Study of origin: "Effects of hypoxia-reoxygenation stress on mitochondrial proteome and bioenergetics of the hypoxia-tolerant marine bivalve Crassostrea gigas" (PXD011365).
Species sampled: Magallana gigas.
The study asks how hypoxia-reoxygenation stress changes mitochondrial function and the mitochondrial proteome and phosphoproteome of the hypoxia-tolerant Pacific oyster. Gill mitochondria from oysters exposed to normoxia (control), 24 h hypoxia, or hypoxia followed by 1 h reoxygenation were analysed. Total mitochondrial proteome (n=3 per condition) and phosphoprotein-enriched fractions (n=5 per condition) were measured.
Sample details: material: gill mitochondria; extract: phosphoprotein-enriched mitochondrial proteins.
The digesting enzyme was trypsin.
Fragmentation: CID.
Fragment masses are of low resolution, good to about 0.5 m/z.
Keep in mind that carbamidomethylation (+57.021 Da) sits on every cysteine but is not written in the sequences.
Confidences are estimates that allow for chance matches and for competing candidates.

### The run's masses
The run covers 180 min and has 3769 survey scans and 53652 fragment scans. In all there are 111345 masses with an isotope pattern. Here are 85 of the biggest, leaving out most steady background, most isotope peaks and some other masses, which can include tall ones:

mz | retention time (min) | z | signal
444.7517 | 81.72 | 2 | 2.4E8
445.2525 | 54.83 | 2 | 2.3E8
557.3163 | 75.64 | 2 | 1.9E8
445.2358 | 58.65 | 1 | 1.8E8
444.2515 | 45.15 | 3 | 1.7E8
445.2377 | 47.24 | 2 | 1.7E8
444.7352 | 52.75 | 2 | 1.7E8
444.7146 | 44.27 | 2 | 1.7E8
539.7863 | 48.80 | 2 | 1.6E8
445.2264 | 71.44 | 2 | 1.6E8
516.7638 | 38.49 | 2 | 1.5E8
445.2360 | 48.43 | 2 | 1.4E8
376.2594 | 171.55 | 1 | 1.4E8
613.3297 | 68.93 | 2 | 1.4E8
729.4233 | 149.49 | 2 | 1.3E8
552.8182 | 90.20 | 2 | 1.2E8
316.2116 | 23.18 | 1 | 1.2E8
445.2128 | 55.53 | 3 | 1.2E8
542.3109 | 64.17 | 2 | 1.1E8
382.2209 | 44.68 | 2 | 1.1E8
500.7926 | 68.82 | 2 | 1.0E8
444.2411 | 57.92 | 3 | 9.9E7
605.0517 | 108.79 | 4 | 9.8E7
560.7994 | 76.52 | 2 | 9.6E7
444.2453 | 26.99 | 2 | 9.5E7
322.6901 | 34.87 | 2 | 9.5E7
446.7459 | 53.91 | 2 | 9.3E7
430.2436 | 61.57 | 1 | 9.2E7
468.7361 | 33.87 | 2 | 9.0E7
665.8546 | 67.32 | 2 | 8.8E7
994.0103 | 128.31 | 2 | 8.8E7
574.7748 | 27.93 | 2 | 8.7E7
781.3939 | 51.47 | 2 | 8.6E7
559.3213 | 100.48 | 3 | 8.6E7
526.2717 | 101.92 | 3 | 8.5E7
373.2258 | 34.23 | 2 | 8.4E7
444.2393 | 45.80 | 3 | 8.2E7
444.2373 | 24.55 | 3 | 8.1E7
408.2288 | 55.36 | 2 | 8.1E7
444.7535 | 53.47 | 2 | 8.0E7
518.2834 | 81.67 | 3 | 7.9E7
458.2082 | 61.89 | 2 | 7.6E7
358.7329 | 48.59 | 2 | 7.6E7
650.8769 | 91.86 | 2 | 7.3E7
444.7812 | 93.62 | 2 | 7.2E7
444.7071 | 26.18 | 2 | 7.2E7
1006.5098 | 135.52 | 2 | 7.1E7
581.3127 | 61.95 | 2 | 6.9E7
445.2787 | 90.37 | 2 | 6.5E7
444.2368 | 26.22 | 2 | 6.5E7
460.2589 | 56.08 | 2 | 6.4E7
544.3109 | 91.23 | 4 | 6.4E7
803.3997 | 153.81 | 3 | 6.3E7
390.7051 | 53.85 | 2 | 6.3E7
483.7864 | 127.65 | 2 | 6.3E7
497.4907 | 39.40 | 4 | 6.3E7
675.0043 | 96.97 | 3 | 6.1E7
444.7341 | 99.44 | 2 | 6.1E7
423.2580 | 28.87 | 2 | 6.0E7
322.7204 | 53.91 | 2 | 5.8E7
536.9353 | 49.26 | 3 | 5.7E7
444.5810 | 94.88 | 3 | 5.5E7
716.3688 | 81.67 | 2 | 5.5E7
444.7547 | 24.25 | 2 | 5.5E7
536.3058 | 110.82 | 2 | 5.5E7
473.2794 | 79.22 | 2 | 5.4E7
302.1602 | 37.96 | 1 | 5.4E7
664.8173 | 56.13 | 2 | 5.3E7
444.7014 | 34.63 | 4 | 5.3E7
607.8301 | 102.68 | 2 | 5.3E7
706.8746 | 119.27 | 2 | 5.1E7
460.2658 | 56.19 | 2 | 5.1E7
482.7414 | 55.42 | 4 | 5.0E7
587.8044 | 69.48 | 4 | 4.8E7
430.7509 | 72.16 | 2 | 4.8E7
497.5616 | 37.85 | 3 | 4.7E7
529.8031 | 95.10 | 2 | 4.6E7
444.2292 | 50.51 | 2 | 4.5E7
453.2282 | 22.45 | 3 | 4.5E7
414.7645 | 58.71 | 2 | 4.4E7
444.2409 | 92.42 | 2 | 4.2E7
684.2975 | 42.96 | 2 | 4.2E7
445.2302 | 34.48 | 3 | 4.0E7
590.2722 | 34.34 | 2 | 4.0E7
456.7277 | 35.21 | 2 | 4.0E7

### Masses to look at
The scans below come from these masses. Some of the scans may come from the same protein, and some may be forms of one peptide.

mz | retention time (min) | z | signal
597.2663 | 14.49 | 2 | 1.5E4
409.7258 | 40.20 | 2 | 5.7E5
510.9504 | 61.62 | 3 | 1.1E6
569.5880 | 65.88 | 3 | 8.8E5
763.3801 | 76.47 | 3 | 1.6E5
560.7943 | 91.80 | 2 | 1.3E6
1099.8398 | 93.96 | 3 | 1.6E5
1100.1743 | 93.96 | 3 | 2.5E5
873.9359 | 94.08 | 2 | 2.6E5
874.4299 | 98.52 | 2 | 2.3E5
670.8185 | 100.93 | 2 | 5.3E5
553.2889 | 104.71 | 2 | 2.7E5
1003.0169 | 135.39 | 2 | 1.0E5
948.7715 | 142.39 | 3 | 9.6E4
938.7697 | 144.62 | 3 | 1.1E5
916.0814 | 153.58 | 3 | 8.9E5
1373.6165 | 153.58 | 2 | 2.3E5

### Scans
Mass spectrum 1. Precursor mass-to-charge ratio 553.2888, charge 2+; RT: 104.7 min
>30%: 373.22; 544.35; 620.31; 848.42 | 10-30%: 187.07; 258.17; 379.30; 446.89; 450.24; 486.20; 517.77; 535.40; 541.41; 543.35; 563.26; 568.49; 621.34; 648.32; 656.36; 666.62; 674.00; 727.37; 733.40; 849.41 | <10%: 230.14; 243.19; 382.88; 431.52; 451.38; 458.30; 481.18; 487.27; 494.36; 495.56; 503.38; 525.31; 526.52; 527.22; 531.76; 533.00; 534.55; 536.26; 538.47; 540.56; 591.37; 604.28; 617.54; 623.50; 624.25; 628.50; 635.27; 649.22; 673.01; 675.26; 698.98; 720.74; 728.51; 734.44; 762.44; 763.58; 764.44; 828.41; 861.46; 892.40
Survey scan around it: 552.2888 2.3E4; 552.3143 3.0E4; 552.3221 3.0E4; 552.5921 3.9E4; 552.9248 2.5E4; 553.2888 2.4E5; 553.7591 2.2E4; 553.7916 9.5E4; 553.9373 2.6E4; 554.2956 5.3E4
Peak labels: y3 379.30, y4 450.24, y5 563.26, y6 620.31, y7 733.40, y8 848.42, y9++ 517.77, b2 258.17, b3 373.22, b4 486.20, b5 543.35, b6 656.36, b7 727.37, b8 828.41, b5-H2O 525.31, a2 230.14, a4 458.30, precursor-H2O++ 544.35, y4 isotope 451.38, b4 isotope 487.27, y6 isotope 621.34, b7 isotope 728.51, y7 isotope 734.44, y8 isotope 849.41
Leading candidate: AWDLGIATMK
Posterior probability: 99%

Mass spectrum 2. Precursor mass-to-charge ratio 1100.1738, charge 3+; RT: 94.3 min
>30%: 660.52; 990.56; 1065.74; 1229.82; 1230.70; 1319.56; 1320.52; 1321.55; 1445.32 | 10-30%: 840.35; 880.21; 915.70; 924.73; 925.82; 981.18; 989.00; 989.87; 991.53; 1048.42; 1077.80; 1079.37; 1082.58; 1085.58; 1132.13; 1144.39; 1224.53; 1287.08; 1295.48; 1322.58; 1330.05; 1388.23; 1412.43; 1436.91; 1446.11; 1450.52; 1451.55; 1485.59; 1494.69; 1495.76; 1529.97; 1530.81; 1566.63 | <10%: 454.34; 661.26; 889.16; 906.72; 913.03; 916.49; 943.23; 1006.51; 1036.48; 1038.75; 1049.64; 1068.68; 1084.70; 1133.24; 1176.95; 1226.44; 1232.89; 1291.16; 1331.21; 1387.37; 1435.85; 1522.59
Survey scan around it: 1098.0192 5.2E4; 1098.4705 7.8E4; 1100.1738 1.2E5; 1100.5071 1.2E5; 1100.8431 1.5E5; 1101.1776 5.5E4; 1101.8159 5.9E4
Peak labels: -
Leading candidate: no confident match

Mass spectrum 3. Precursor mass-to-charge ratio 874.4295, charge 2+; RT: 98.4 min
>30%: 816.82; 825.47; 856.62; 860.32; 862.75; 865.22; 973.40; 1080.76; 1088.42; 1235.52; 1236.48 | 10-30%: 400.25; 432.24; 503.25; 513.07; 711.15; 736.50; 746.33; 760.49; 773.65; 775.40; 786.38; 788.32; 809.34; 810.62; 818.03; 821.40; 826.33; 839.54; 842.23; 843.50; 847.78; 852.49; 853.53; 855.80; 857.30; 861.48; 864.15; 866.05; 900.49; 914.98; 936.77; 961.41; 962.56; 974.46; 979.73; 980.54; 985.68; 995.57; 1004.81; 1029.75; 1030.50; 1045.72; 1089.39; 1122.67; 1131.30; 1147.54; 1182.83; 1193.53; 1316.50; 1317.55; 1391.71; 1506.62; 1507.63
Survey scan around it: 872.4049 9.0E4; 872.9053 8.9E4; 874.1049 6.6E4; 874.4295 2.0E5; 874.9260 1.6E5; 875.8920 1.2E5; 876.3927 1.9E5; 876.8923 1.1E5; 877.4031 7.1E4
Peak labels: y4 432.24, y5 503.25, y7 746.33, y8 860.32, y9 973.40, y10 1088.42, y11 1235.52, y13 1391.71, y14 1506.62, b5 513.07, b7 775.40, b12 1316.50, precursor-H2O++ 865.22, y8 isotope 861.48, y9 isotope 974.46, y10 isotope 1089.39, y11 isotope 1236.48, y14 isotope 1507.63
Leading candidate: IQDGVFDINNEAN[+0.9840]GIK
Posterior probability: 90%

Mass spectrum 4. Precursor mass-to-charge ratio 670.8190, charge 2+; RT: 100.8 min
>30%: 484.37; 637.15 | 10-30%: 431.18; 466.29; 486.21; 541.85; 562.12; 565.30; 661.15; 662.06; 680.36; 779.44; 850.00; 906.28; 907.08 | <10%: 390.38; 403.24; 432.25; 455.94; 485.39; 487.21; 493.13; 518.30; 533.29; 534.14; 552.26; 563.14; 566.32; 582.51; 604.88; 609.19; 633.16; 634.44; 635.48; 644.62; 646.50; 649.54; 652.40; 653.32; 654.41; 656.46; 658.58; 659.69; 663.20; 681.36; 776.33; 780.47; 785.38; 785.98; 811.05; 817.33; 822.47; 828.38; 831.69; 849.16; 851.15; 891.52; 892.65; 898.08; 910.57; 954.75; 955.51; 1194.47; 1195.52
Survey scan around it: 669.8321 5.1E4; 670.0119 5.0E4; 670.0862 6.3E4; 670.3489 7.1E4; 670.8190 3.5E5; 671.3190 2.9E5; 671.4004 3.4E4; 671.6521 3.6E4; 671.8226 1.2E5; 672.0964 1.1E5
Peak labels: -
Leading candidate: unassigned

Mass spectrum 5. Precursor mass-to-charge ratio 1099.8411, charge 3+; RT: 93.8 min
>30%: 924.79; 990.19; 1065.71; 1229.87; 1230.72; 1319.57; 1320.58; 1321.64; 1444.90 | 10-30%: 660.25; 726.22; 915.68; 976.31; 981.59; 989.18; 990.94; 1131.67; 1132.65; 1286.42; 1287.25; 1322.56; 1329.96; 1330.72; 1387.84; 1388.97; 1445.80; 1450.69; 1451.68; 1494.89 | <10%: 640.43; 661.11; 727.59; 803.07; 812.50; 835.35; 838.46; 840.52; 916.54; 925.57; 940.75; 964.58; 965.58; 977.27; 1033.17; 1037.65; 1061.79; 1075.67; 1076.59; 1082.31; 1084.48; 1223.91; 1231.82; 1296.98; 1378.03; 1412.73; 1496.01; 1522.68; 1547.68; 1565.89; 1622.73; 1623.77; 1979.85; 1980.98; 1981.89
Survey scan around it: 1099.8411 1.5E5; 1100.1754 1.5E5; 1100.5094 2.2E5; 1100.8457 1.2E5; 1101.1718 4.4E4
Peak labels: y7 835.35, y8 964.58, y11 1319.57, y11++ 660.25, y12 1450.69, y12++ 726.22, y14 1622.73, y17++ 940.75, y18++ 989.18, y20++ 1131.67, y22++ 1229.87, y23++ 1286.42, y24++ 1329.96, y26++ 1444.90, b7 640.43, b9 840.52, b15 1547.68, b16++ 803.07, b19++ 924.79, b20++ 990.19, b19-H2O++ 915.68, b17++ or y15-H2O++ 838.46, y9-NH3 or y30+++ 1076.59, y11 isotope 1320.58, y12 isotope 1451.68, y14 isotope 1623.77
Leading candidate: APAAVDDSLPVREPEGATAMPEEEDEDLTSR
Posterior probability: 90%

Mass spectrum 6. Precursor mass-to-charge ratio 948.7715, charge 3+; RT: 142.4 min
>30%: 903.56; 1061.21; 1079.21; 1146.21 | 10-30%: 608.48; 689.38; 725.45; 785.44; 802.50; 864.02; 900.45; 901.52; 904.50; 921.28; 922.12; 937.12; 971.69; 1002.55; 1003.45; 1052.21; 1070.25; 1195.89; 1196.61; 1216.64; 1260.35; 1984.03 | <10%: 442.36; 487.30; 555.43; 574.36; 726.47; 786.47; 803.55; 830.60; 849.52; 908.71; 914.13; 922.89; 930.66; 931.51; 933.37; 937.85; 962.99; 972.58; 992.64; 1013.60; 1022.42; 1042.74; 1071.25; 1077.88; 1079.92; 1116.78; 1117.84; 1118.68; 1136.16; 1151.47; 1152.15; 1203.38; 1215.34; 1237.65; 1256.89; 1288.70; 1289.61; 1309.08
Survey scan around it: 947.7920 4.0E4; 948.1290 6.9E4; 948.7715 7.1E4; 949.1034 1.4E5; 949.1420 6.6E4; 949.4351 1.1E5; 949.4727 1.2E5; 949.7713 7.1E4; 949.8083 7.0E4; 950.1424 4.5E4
Peak labels: y7 785.44, y8 900.45, y9 971.69, y17++ 921.28, y21++ 1136.16, b4 487.30, b5 574.36, b9 1003.45, b17++ 937.85, y11++ or b11++ 608.48, b16++ or y16++ 864.02, y20-H2O++ or b20-H2O++ 1070.25, y20++ or b20++ 1079.21, y7 isotope 786.47, y9 isotope 972.58
Leading candidate: [+42.0106]-SEIDSNPFADPQTANPFADPSVQQAR
Posterior probability: 90%

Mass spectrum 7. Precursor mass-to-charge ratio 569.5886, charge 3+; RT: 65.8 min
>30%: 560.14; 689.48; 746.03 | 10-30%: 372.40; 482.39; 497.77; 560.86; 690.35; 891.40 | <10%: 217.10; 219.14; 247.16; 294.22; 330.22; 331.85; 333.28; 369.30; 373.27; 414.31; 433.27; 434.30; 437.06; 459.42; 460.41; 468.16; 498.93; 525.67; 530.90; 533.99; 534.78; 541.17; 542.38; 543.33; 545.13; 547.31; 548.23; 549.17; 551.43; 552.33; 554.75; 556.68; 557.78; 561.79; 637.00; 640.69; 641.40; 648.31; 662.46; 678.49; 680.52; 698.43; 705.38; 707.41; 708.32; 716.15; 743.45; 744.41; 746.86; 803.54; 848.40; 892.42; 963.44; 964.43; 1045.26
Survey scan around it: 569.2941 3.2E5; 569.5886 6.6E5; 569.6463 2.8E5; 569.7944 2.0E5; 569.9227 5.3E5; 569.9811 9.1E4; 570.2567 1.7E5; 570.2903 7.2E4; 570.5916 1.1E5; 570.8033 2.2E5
Peak labels: y2 294.22, y5 662.46, y12++ 689.48, y13++ 746.03, y14++ 803.54, b2 217.10, b3 330.22, b13++ 707.41, y4-H2O 547.31
Leading candidate: TDLPDDGTDDPRDFK
Posterior probability: 99%

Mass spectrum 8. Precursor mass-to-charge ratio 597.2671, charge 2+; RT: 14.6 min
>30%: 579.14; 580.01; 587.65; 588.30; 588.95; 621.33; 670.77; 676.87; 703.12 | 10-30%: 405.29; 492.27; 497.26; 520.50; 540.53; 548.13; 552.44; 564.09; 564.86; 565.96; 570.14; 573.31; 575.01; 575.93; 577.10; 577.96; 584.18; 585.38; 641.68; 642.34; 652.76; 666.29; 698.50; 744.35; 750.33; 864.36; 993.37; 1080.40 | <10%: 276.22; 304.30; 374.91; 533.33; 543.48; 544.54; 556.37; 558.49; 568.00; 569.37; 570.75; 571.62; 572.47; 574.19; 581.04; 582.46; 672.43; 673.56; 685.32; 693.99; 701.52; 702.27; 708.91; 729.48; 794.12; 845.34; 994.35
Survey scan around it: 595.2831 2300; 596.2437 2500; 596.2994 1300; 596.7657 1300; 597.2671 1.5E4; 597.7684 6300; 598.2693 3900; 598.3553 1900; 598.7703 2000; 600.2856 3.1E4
Peak labels: y2 304.30, y3 405.29, y4 492.27, y5 621.33, y6 750.33, y7 864.36, y8 993.37, y8++ 497.26, y9 1080.40, b5 573.31, b6 702.27, b6-NH3 685.32, precursor-H2O++ 588.30, y8 isotope 994.35
Leading candidate: ISENEESTER
Posterior probability: 99%

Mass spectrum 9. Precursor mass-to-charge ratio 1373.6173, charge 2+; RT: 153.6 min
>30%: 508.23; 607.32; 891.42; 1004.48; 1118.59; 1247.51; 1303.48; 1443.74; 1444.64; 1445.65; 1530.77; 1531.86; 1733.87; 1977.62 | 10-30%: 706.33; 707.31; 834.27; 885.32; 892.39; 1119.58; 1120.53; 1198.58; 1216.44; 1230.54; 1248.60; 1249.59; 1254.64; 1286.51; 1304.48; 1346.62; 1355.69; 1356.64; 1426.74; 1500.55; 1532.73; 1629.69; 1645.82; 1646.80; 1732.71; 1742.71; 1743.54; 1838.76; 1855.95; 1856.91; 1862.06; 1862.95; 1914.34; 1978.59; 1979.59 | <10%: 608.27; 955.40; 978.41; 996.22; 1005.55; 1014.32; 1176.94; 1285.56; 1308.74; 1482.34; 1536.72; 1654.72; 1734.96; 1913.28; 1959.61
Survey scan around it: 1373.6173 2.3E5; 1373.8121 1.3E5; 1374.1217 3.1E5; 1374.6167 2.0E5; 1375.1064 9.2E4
Peak labels: y4 508.23, y5 607.32, y6 706.33, y8 891.42, y9 1004.48, y10 1118.59, y11 1247.51, y12 1346.62, y13 1443.74, y14 1530.77, y15 1645.82, y16 1732.71, b7 885.32, b8 1014.32, b10 1216.44, b11 1303.48, b15 1742.71, y11-NH3 1230.54, y13-NH3 1426.74, b11-H2O 1285.56, b16-NH3 1838.76, y5 isotope 608.27, y6 isotope 707.31, y8 isotope 892.39, y9 isotope 1005.55, y10 isotope 1119.58, y11 isotope 1248.60, b11 isotope 1304.48, y13 isotope 1444.64, y14 isotope 1531.86, y15 isotope 1646.80, b15 isotope 1743.54
Leading candidate: FDFCTVDESDSPVENLGQVVFGER
Posterior probability: 99%

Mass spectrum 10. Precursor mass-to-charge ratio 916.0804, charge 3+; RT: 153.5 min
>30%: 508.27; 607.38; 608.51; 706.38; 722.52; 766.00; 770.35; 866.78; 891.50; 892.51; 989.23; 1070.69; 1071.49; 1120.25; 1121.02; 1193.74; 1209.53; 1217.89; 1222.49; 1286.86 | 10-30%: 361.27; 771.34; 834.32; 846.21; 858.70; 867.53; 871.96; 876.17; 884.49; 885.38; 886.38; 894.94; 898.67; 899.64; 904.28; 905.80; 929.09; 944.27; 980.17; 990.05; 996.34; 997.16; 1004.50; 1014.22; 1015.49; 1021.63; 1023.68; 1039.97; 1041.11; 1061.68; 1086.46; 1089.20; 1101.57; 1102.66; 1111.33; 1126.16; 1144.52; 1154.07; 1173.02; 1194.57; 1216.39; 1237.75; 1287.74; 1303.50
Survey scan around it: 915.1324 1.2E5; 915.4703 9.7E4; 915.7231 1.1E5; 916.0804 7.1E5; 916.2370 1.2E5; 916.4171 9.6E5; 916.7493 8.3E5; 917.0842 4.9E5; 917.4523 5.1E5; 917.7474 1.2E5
Same neutral mass as scan 9, in a different charge state and at about the same time. Recurring here: scan 9's b7, b10, b11, y4, y5, y6, y8 and y9.
Peak labels: y3 361.27, y4 508.27, y5 607.38, y6 706.38, y8 891.50, y9 1004.50, y13++ 722.52, y14++ 766.00, y16++ 866.78, y18++ 989.23, y20++ 1089.20, b6 770.35, b7 885.38, b10 1216.39, b11 1303.50, b15++ 871.96, b19++ 1070.69, b20++ 1120.25, b21++ 1193.74, b22++ 1222.49, b23++ 1286.86, y18-H2O++ 980.17, b8-H2O 996.34, b19-H2O++ 1061.68, y10-NH3 or b9 1101.57, b6 isotope 771.34, b7 isotope 886.38, y8 isotope 892.51
Leading candidate: FDFCTVDESDSPVENLGQVVFGER
Posterior probability: 99%

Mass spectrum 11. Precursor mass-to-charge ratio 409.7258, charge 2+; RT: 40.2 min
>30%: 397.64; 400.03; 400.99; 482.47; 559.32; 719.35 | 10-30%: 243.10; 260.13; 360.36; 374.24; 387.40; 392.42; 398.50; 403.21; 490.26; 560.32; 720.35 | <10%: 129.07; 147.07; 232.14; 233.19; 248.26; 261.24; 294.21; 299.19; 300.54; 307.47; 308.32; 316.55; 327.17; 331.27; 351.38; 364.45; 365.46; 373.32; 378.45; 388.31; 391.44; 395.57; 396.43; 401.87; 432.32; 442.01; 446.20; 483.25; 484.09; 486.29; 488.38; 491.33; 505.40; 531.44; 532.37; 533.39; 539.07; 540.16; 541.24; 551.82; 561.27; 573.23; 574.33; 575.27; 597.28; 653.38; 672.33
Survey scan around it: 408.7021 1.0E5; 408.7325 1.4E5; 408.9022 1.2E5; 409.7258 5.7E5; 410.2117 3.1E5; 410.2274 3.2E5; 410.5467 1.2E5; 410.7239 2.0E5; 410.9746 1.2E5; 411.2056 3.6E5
Peak labels: y1 147.07, y3 373.32, y4 488.38, y5 559.32, y6 719.35, y6++ 360.36, b3 331.27, b4 446.20, b6 672.33, y1-H2O 129.07, y6-H2O++ 351.38, b5-H2O 541.24, a2 232.14, y2-NH3 or b2-NH3 243.10, b2 or y2 260.13, precursor-H2O++ 400.99, y5 isotope 560.32, y6 isotope 720.35
Leading candidate: VCADLIK
Posterior probability: 80%
Competing matches: other [20%]

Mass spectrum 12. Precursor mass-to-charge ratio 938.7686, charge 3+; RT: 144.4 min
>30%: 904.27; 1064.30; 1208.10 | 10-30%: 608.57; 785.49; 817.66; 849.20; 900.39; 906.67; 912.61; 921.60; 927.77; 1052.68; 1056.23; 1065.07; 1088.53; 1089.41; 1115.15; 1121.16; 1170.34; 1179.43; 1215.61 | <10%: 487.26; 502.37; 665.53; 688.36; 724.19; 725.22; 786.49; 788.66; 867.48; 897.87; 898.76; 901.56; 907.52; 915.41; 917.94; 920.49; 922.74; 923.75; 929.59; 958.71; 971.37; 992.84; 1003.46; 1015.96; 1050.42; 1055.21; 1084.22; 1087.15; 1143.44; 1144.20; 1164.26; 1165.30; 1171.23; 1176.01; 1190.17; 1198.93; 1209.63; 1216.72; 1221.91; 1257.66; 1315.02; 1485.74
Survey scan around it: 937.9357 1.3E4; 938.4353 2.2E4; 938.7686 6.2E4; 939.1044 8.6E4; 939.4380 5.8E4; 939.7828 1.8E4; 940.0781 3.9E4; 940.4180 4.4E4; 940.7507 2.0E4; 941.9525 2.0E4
Peak labels: y4 502.37, y7 785.49, y8 900.39, y11 1215.61, y12++ 665.53, y17++ 906.67, y21++ 1121.16, b4 487.26, b9 1003.46, b14 1485.74, b8-NH3 915.41, y11++ or b11++ 608.57, y6 or b6 688.36, y16++ or b16++ 849.20, y20++ or b20++ 1064.30, y7 isotope 786.49, y8 isotope 901.56, y11 isotope 1216.72
Leading candidate: [+42.0106]-SEIDSNPFADPQAANPFADPSVQQAR
Posterior probability: 99%

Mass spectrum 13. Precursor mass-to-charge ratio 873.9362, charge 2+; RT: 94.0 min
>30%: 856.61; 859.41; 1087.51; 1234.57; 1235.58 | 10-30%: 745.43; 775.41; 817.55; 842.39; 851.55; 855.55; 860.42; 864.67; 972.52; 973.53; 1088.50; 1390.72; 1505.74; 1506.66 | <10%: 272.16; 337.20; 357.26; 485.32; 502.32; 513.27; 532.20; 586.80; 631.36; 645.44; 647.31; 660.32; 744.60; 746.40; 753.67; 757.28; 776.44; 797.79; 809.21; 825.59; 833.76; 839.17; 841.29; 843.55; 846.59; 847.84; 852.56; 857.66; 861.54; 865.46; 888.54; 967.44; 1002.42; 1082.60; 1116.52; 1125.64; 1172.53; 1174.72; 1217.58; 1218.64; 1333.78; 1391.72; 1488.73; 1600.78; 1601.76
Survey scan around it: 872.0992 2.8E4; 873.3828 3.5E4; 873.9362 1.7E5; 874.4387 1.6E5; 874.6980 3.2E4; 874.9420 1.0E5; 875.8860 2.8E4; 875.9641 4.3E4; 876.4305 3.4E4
Peak labels: y5 502.32, y6 631.36, y7 745.43, y8 859.41, y9 972.52, y10 1087.51, y11 1234.57, y12 1333.78, y13 1390.72, y14 1505.74, y15++ 817.55, b3 357.26, b5 513.27, b6 660.32, b7 775.41, b8 888.54, b9 1002.42, b10 1116.52, b15 1600.78, y8-NH3 842.39, y14-NH3 1488.73, b7-H2O 757.28, precursor-H2O++ 864.67, y7 isotope 746.40, b7 isotope 776.44, y8 isotope 860.42, y9 isotope 973.53, y10 isotope 1088.50, y11 isotope 1235.58, y13 isotope 1391.72, y14 isotope 1506.66, b15 isotope 1601.76
Leading candidate: IQDGVFDINNEANGIK
Posterior probability: 99%

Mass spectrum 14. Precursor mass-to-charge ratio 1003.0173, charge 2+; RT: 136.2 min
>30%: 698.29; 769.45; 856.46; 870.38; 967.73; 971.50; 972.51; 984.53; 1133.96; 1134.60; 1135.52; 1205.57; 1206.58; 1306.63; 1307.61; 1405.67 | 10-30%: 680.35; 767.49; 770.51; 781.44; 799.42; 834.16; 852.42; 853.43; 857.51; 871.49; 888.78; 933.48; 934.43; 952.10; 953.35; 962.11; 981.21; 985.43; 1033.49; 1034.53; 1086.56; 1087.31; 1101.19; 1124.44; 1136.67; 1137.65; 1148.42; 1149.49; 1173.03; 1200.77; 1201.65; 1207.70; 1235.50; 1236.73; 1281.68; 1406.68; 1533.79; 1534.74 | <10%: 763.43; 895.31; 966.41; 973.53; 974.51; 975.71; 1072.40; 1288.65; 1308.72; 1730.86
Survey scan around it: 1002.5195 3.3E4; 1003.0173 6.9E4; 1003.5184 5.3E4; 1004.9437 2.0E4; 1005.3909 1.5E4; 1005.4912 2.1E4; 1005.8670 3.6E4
Peak labels: y6 799.42, y7 870.38, y8 1033.49, y9 1148.42, y10 1235.50, y11 1306.63, y6-H2O 781.44, y7-H2O 852.42, y11-H2O 1288.65, y13-H2O 1533.79, y15-NH3 1730.86, y7-H2O isotope 853.43, y7 isotope 871.49, y8 isotope 1034.53, y9 isotope 1149.49, y11 isotope 1307.61, y13-H2O isotope 1534.74
Leading candidate: KEVPNMASDYAIQLRNR
Posterior probability: 90%
Competing matches: ELDIQVTAYDSPLDAVVR as its M+1 isotope [5%]
More than one sequence is compatible with the scan.

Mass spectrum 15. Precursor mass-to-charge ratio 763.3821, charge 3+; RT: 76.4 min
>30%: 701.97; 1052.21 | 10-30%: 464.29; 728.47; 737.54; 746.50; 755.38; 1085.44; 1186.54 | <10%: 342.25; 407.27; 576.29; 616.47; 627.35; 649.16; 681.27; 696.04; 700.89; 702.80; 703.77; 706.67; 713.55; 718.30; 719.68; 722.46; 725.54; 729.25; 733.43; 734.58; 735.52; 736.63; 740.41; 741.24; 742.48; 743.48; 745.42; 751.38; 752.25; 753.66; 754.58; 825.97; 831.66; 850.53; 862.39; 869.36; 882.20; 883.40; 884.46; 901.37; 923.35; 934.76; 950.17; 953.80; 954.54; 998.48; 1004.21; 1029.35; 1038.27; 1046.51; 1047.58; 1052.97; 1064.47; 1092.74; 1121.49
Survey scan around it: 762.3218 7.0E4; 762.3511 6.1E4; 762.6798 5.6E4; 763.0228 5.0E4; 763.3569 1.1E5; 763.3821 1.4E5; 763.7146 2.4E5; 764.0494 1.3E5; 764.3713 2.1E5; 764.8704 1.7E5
Peak labels: y8 923.35, y13++ 733.43, y20++ 1052.21, y20+++ 701.97, y12-H2O+++ 464.29
Leading candidate: NAPVGSLIAGDRVDYPSSANER
Posterior probability: 65%
Competing matches: other [35%]

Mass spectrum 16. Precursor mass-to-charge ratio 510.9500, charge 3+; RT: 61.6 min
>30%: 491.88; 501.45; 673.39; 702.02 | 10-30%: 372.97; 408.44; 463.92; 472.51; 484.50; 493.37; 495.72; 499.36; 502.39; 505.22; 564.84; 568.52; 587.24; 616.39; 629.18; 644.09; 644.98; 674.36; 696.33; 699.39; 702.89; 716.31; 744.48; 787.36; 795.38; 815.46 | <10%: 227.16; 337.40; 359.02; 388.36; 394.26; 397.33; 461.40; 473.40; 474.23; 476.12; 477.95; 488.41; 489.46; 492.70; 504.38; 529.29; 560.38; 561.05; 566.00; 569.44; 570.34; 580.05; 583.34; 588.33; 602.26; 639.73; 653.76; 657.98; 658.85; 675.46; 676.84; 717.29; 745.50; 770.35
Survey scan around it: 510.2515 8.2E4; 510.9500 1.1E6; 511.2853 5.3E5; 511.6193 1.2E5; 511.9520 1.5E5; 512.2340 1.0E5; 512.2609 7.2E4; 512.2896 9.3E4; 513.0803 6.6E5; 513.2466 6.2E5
Peak labels: y3 388.36, y4 501.45, y5 616.39, y6 673.39, y6++ 337.40, y7 744.48, y7++ 372.97, y8 815.46, y8++ 408.44, y10++ 529.29, y11++ 580.05, y13++ 702.02, b4 474.23, b5 587.24, b6 716.31, b7 787.36, b7++ 394.26, b2-NH3 227.16, b5-NH3 570.34, b7-NH3 770.35, precursor-H2O+++ 505.22, y6 isotope 674.36, b6 isotope 717.29, y7 isotope 745.50
Leading candidate: KDETIEAAGDILKK
Posterior probability: 99%

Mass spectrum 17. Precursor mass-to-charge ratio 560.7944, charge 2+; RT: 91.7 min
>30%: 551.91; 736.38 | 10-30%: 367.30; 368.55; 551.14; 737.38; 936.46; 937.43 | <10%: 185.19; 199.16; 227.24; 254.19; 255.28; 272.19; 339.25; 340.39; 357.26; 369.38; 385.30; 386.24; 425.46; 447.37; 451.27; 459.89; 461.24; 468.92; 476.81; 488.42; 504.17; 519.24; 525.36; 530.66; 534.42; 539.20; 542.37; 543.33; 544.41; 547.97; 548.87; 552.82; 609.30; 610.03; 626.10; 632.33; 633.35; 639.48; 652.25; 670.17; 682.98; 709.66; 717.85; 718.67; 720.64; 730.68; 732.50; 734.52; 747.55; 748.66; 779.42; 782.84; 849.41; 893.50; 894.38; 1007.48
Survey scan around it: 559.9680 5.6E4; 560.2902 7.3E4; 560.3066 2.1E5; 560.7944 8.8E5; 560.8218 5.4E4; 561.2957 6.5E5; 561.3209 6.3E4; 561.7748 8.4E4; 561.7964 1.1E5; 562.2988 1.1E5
Peak labels: y3 451.27, y6 736.38, y7 849.41, y8 936.46, y8++ 468.92, y9 1007.48, b2 185.19, b3 272.19, b4 385.30, b3-H2O 254.19, b4-H2O 367.30, a4 357.26, precursor-H2O++ 551.91, b4 isotope 386.24, y6 isotope 737.38, y8 isotope 937.43
Leading candidate: IASLPGMFER
Posterior probability: 99%

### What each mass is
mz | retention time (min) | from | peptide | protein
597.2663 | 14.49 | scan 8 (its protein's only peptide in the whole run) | ISENEESTER | DZIP3-like HEPN domain-containing protein (A0A8W8P4P8) (rests on one peptide)
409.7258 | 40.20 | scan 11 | VCADLIK (uncertain) | rps20, if the peptide is right
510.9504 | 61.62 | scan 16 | KDETIEAAGDILKK | Kynurenine--oxoglutarate transaminase 3 (K1PWD7)
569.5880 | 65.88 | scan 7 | TDLPDDGTDDPRDFK | Kynurenine--oxoglutarate transaminase 3 (K1PWD7)
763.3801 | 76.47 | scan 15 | NAPVGSLIAGDRVDYPSSANER (uncertain) | Centrosome and spindle pole-associated protein 1 (A0A8W8KKN8), if the peptide is right
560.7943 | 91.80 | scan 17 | IASLPGMFER | Kynurenine--oxoglutarate transaminase 3 (K1PWD7)
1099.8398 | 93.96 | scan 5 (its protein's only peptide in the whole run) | APAAVDDSLPVREPEGATAMPEEEDEDLTSR | Charged multivesicular body protein 3 (K1Q183) (rests on one peptide)
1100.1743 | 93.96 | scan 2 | unlabelled | -
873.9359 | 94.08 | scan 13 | IQDGVFDINNEANGIK | Ras-related protein Rab-2 (K1QBM3)
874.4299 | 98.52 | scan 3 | IQDGVFDINNEAN[+0.9840]GIK | Ras-related protein Rab-2 (K1QBM3)
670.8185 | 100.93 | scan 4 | unlabelled | -
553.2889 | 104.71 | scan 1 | AWDLGIATMK | peptidylprolyl isomerase (K1RCM9)
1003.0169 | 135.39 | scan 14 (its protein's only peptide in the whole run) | KEVPNMASDYAIQLRNR | HTH psq-type domain-containing protein (A0A8W8LL25) (rests on one peptide)
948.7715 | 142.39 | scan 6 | [+42.0106]-SEIDSNPFADPQTANPFADPSVQQAR | a variant or close relative of Secretory carrier-associated membrane protein (K1QR61)
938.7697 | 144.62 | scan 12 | [+42.0106]-SEIDSNPFADPQAANPFADPSVQQAR | Secretory carrier-associated membrane protein (K1QR61)
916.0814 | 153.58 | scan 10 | FDFCTVDESDSPVENLGQVVFGER | Transmembrane 9 superfamily member (K1P7L5)
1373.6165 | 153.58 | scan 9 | FDFCTVDESDSPVENLGQVVFGER | Transmembrane 9 superfamily member (K1P7L5)

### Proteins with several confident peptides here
- Scans 6 and 12: 2 peptides of Secretory carrier-associated membrane protein (CGI_10019241, K1QR61, Magallana gigas) or of its close relatives.
- Scans 7, 16 and 17: 3 peptides of Kynurenine--oxoglutarate transaminase 3 (CGI_10005770, K1PWD7, Magallana gigas). These scans cover residues 283-292, 404-418 and 457-470 of its 477 residues.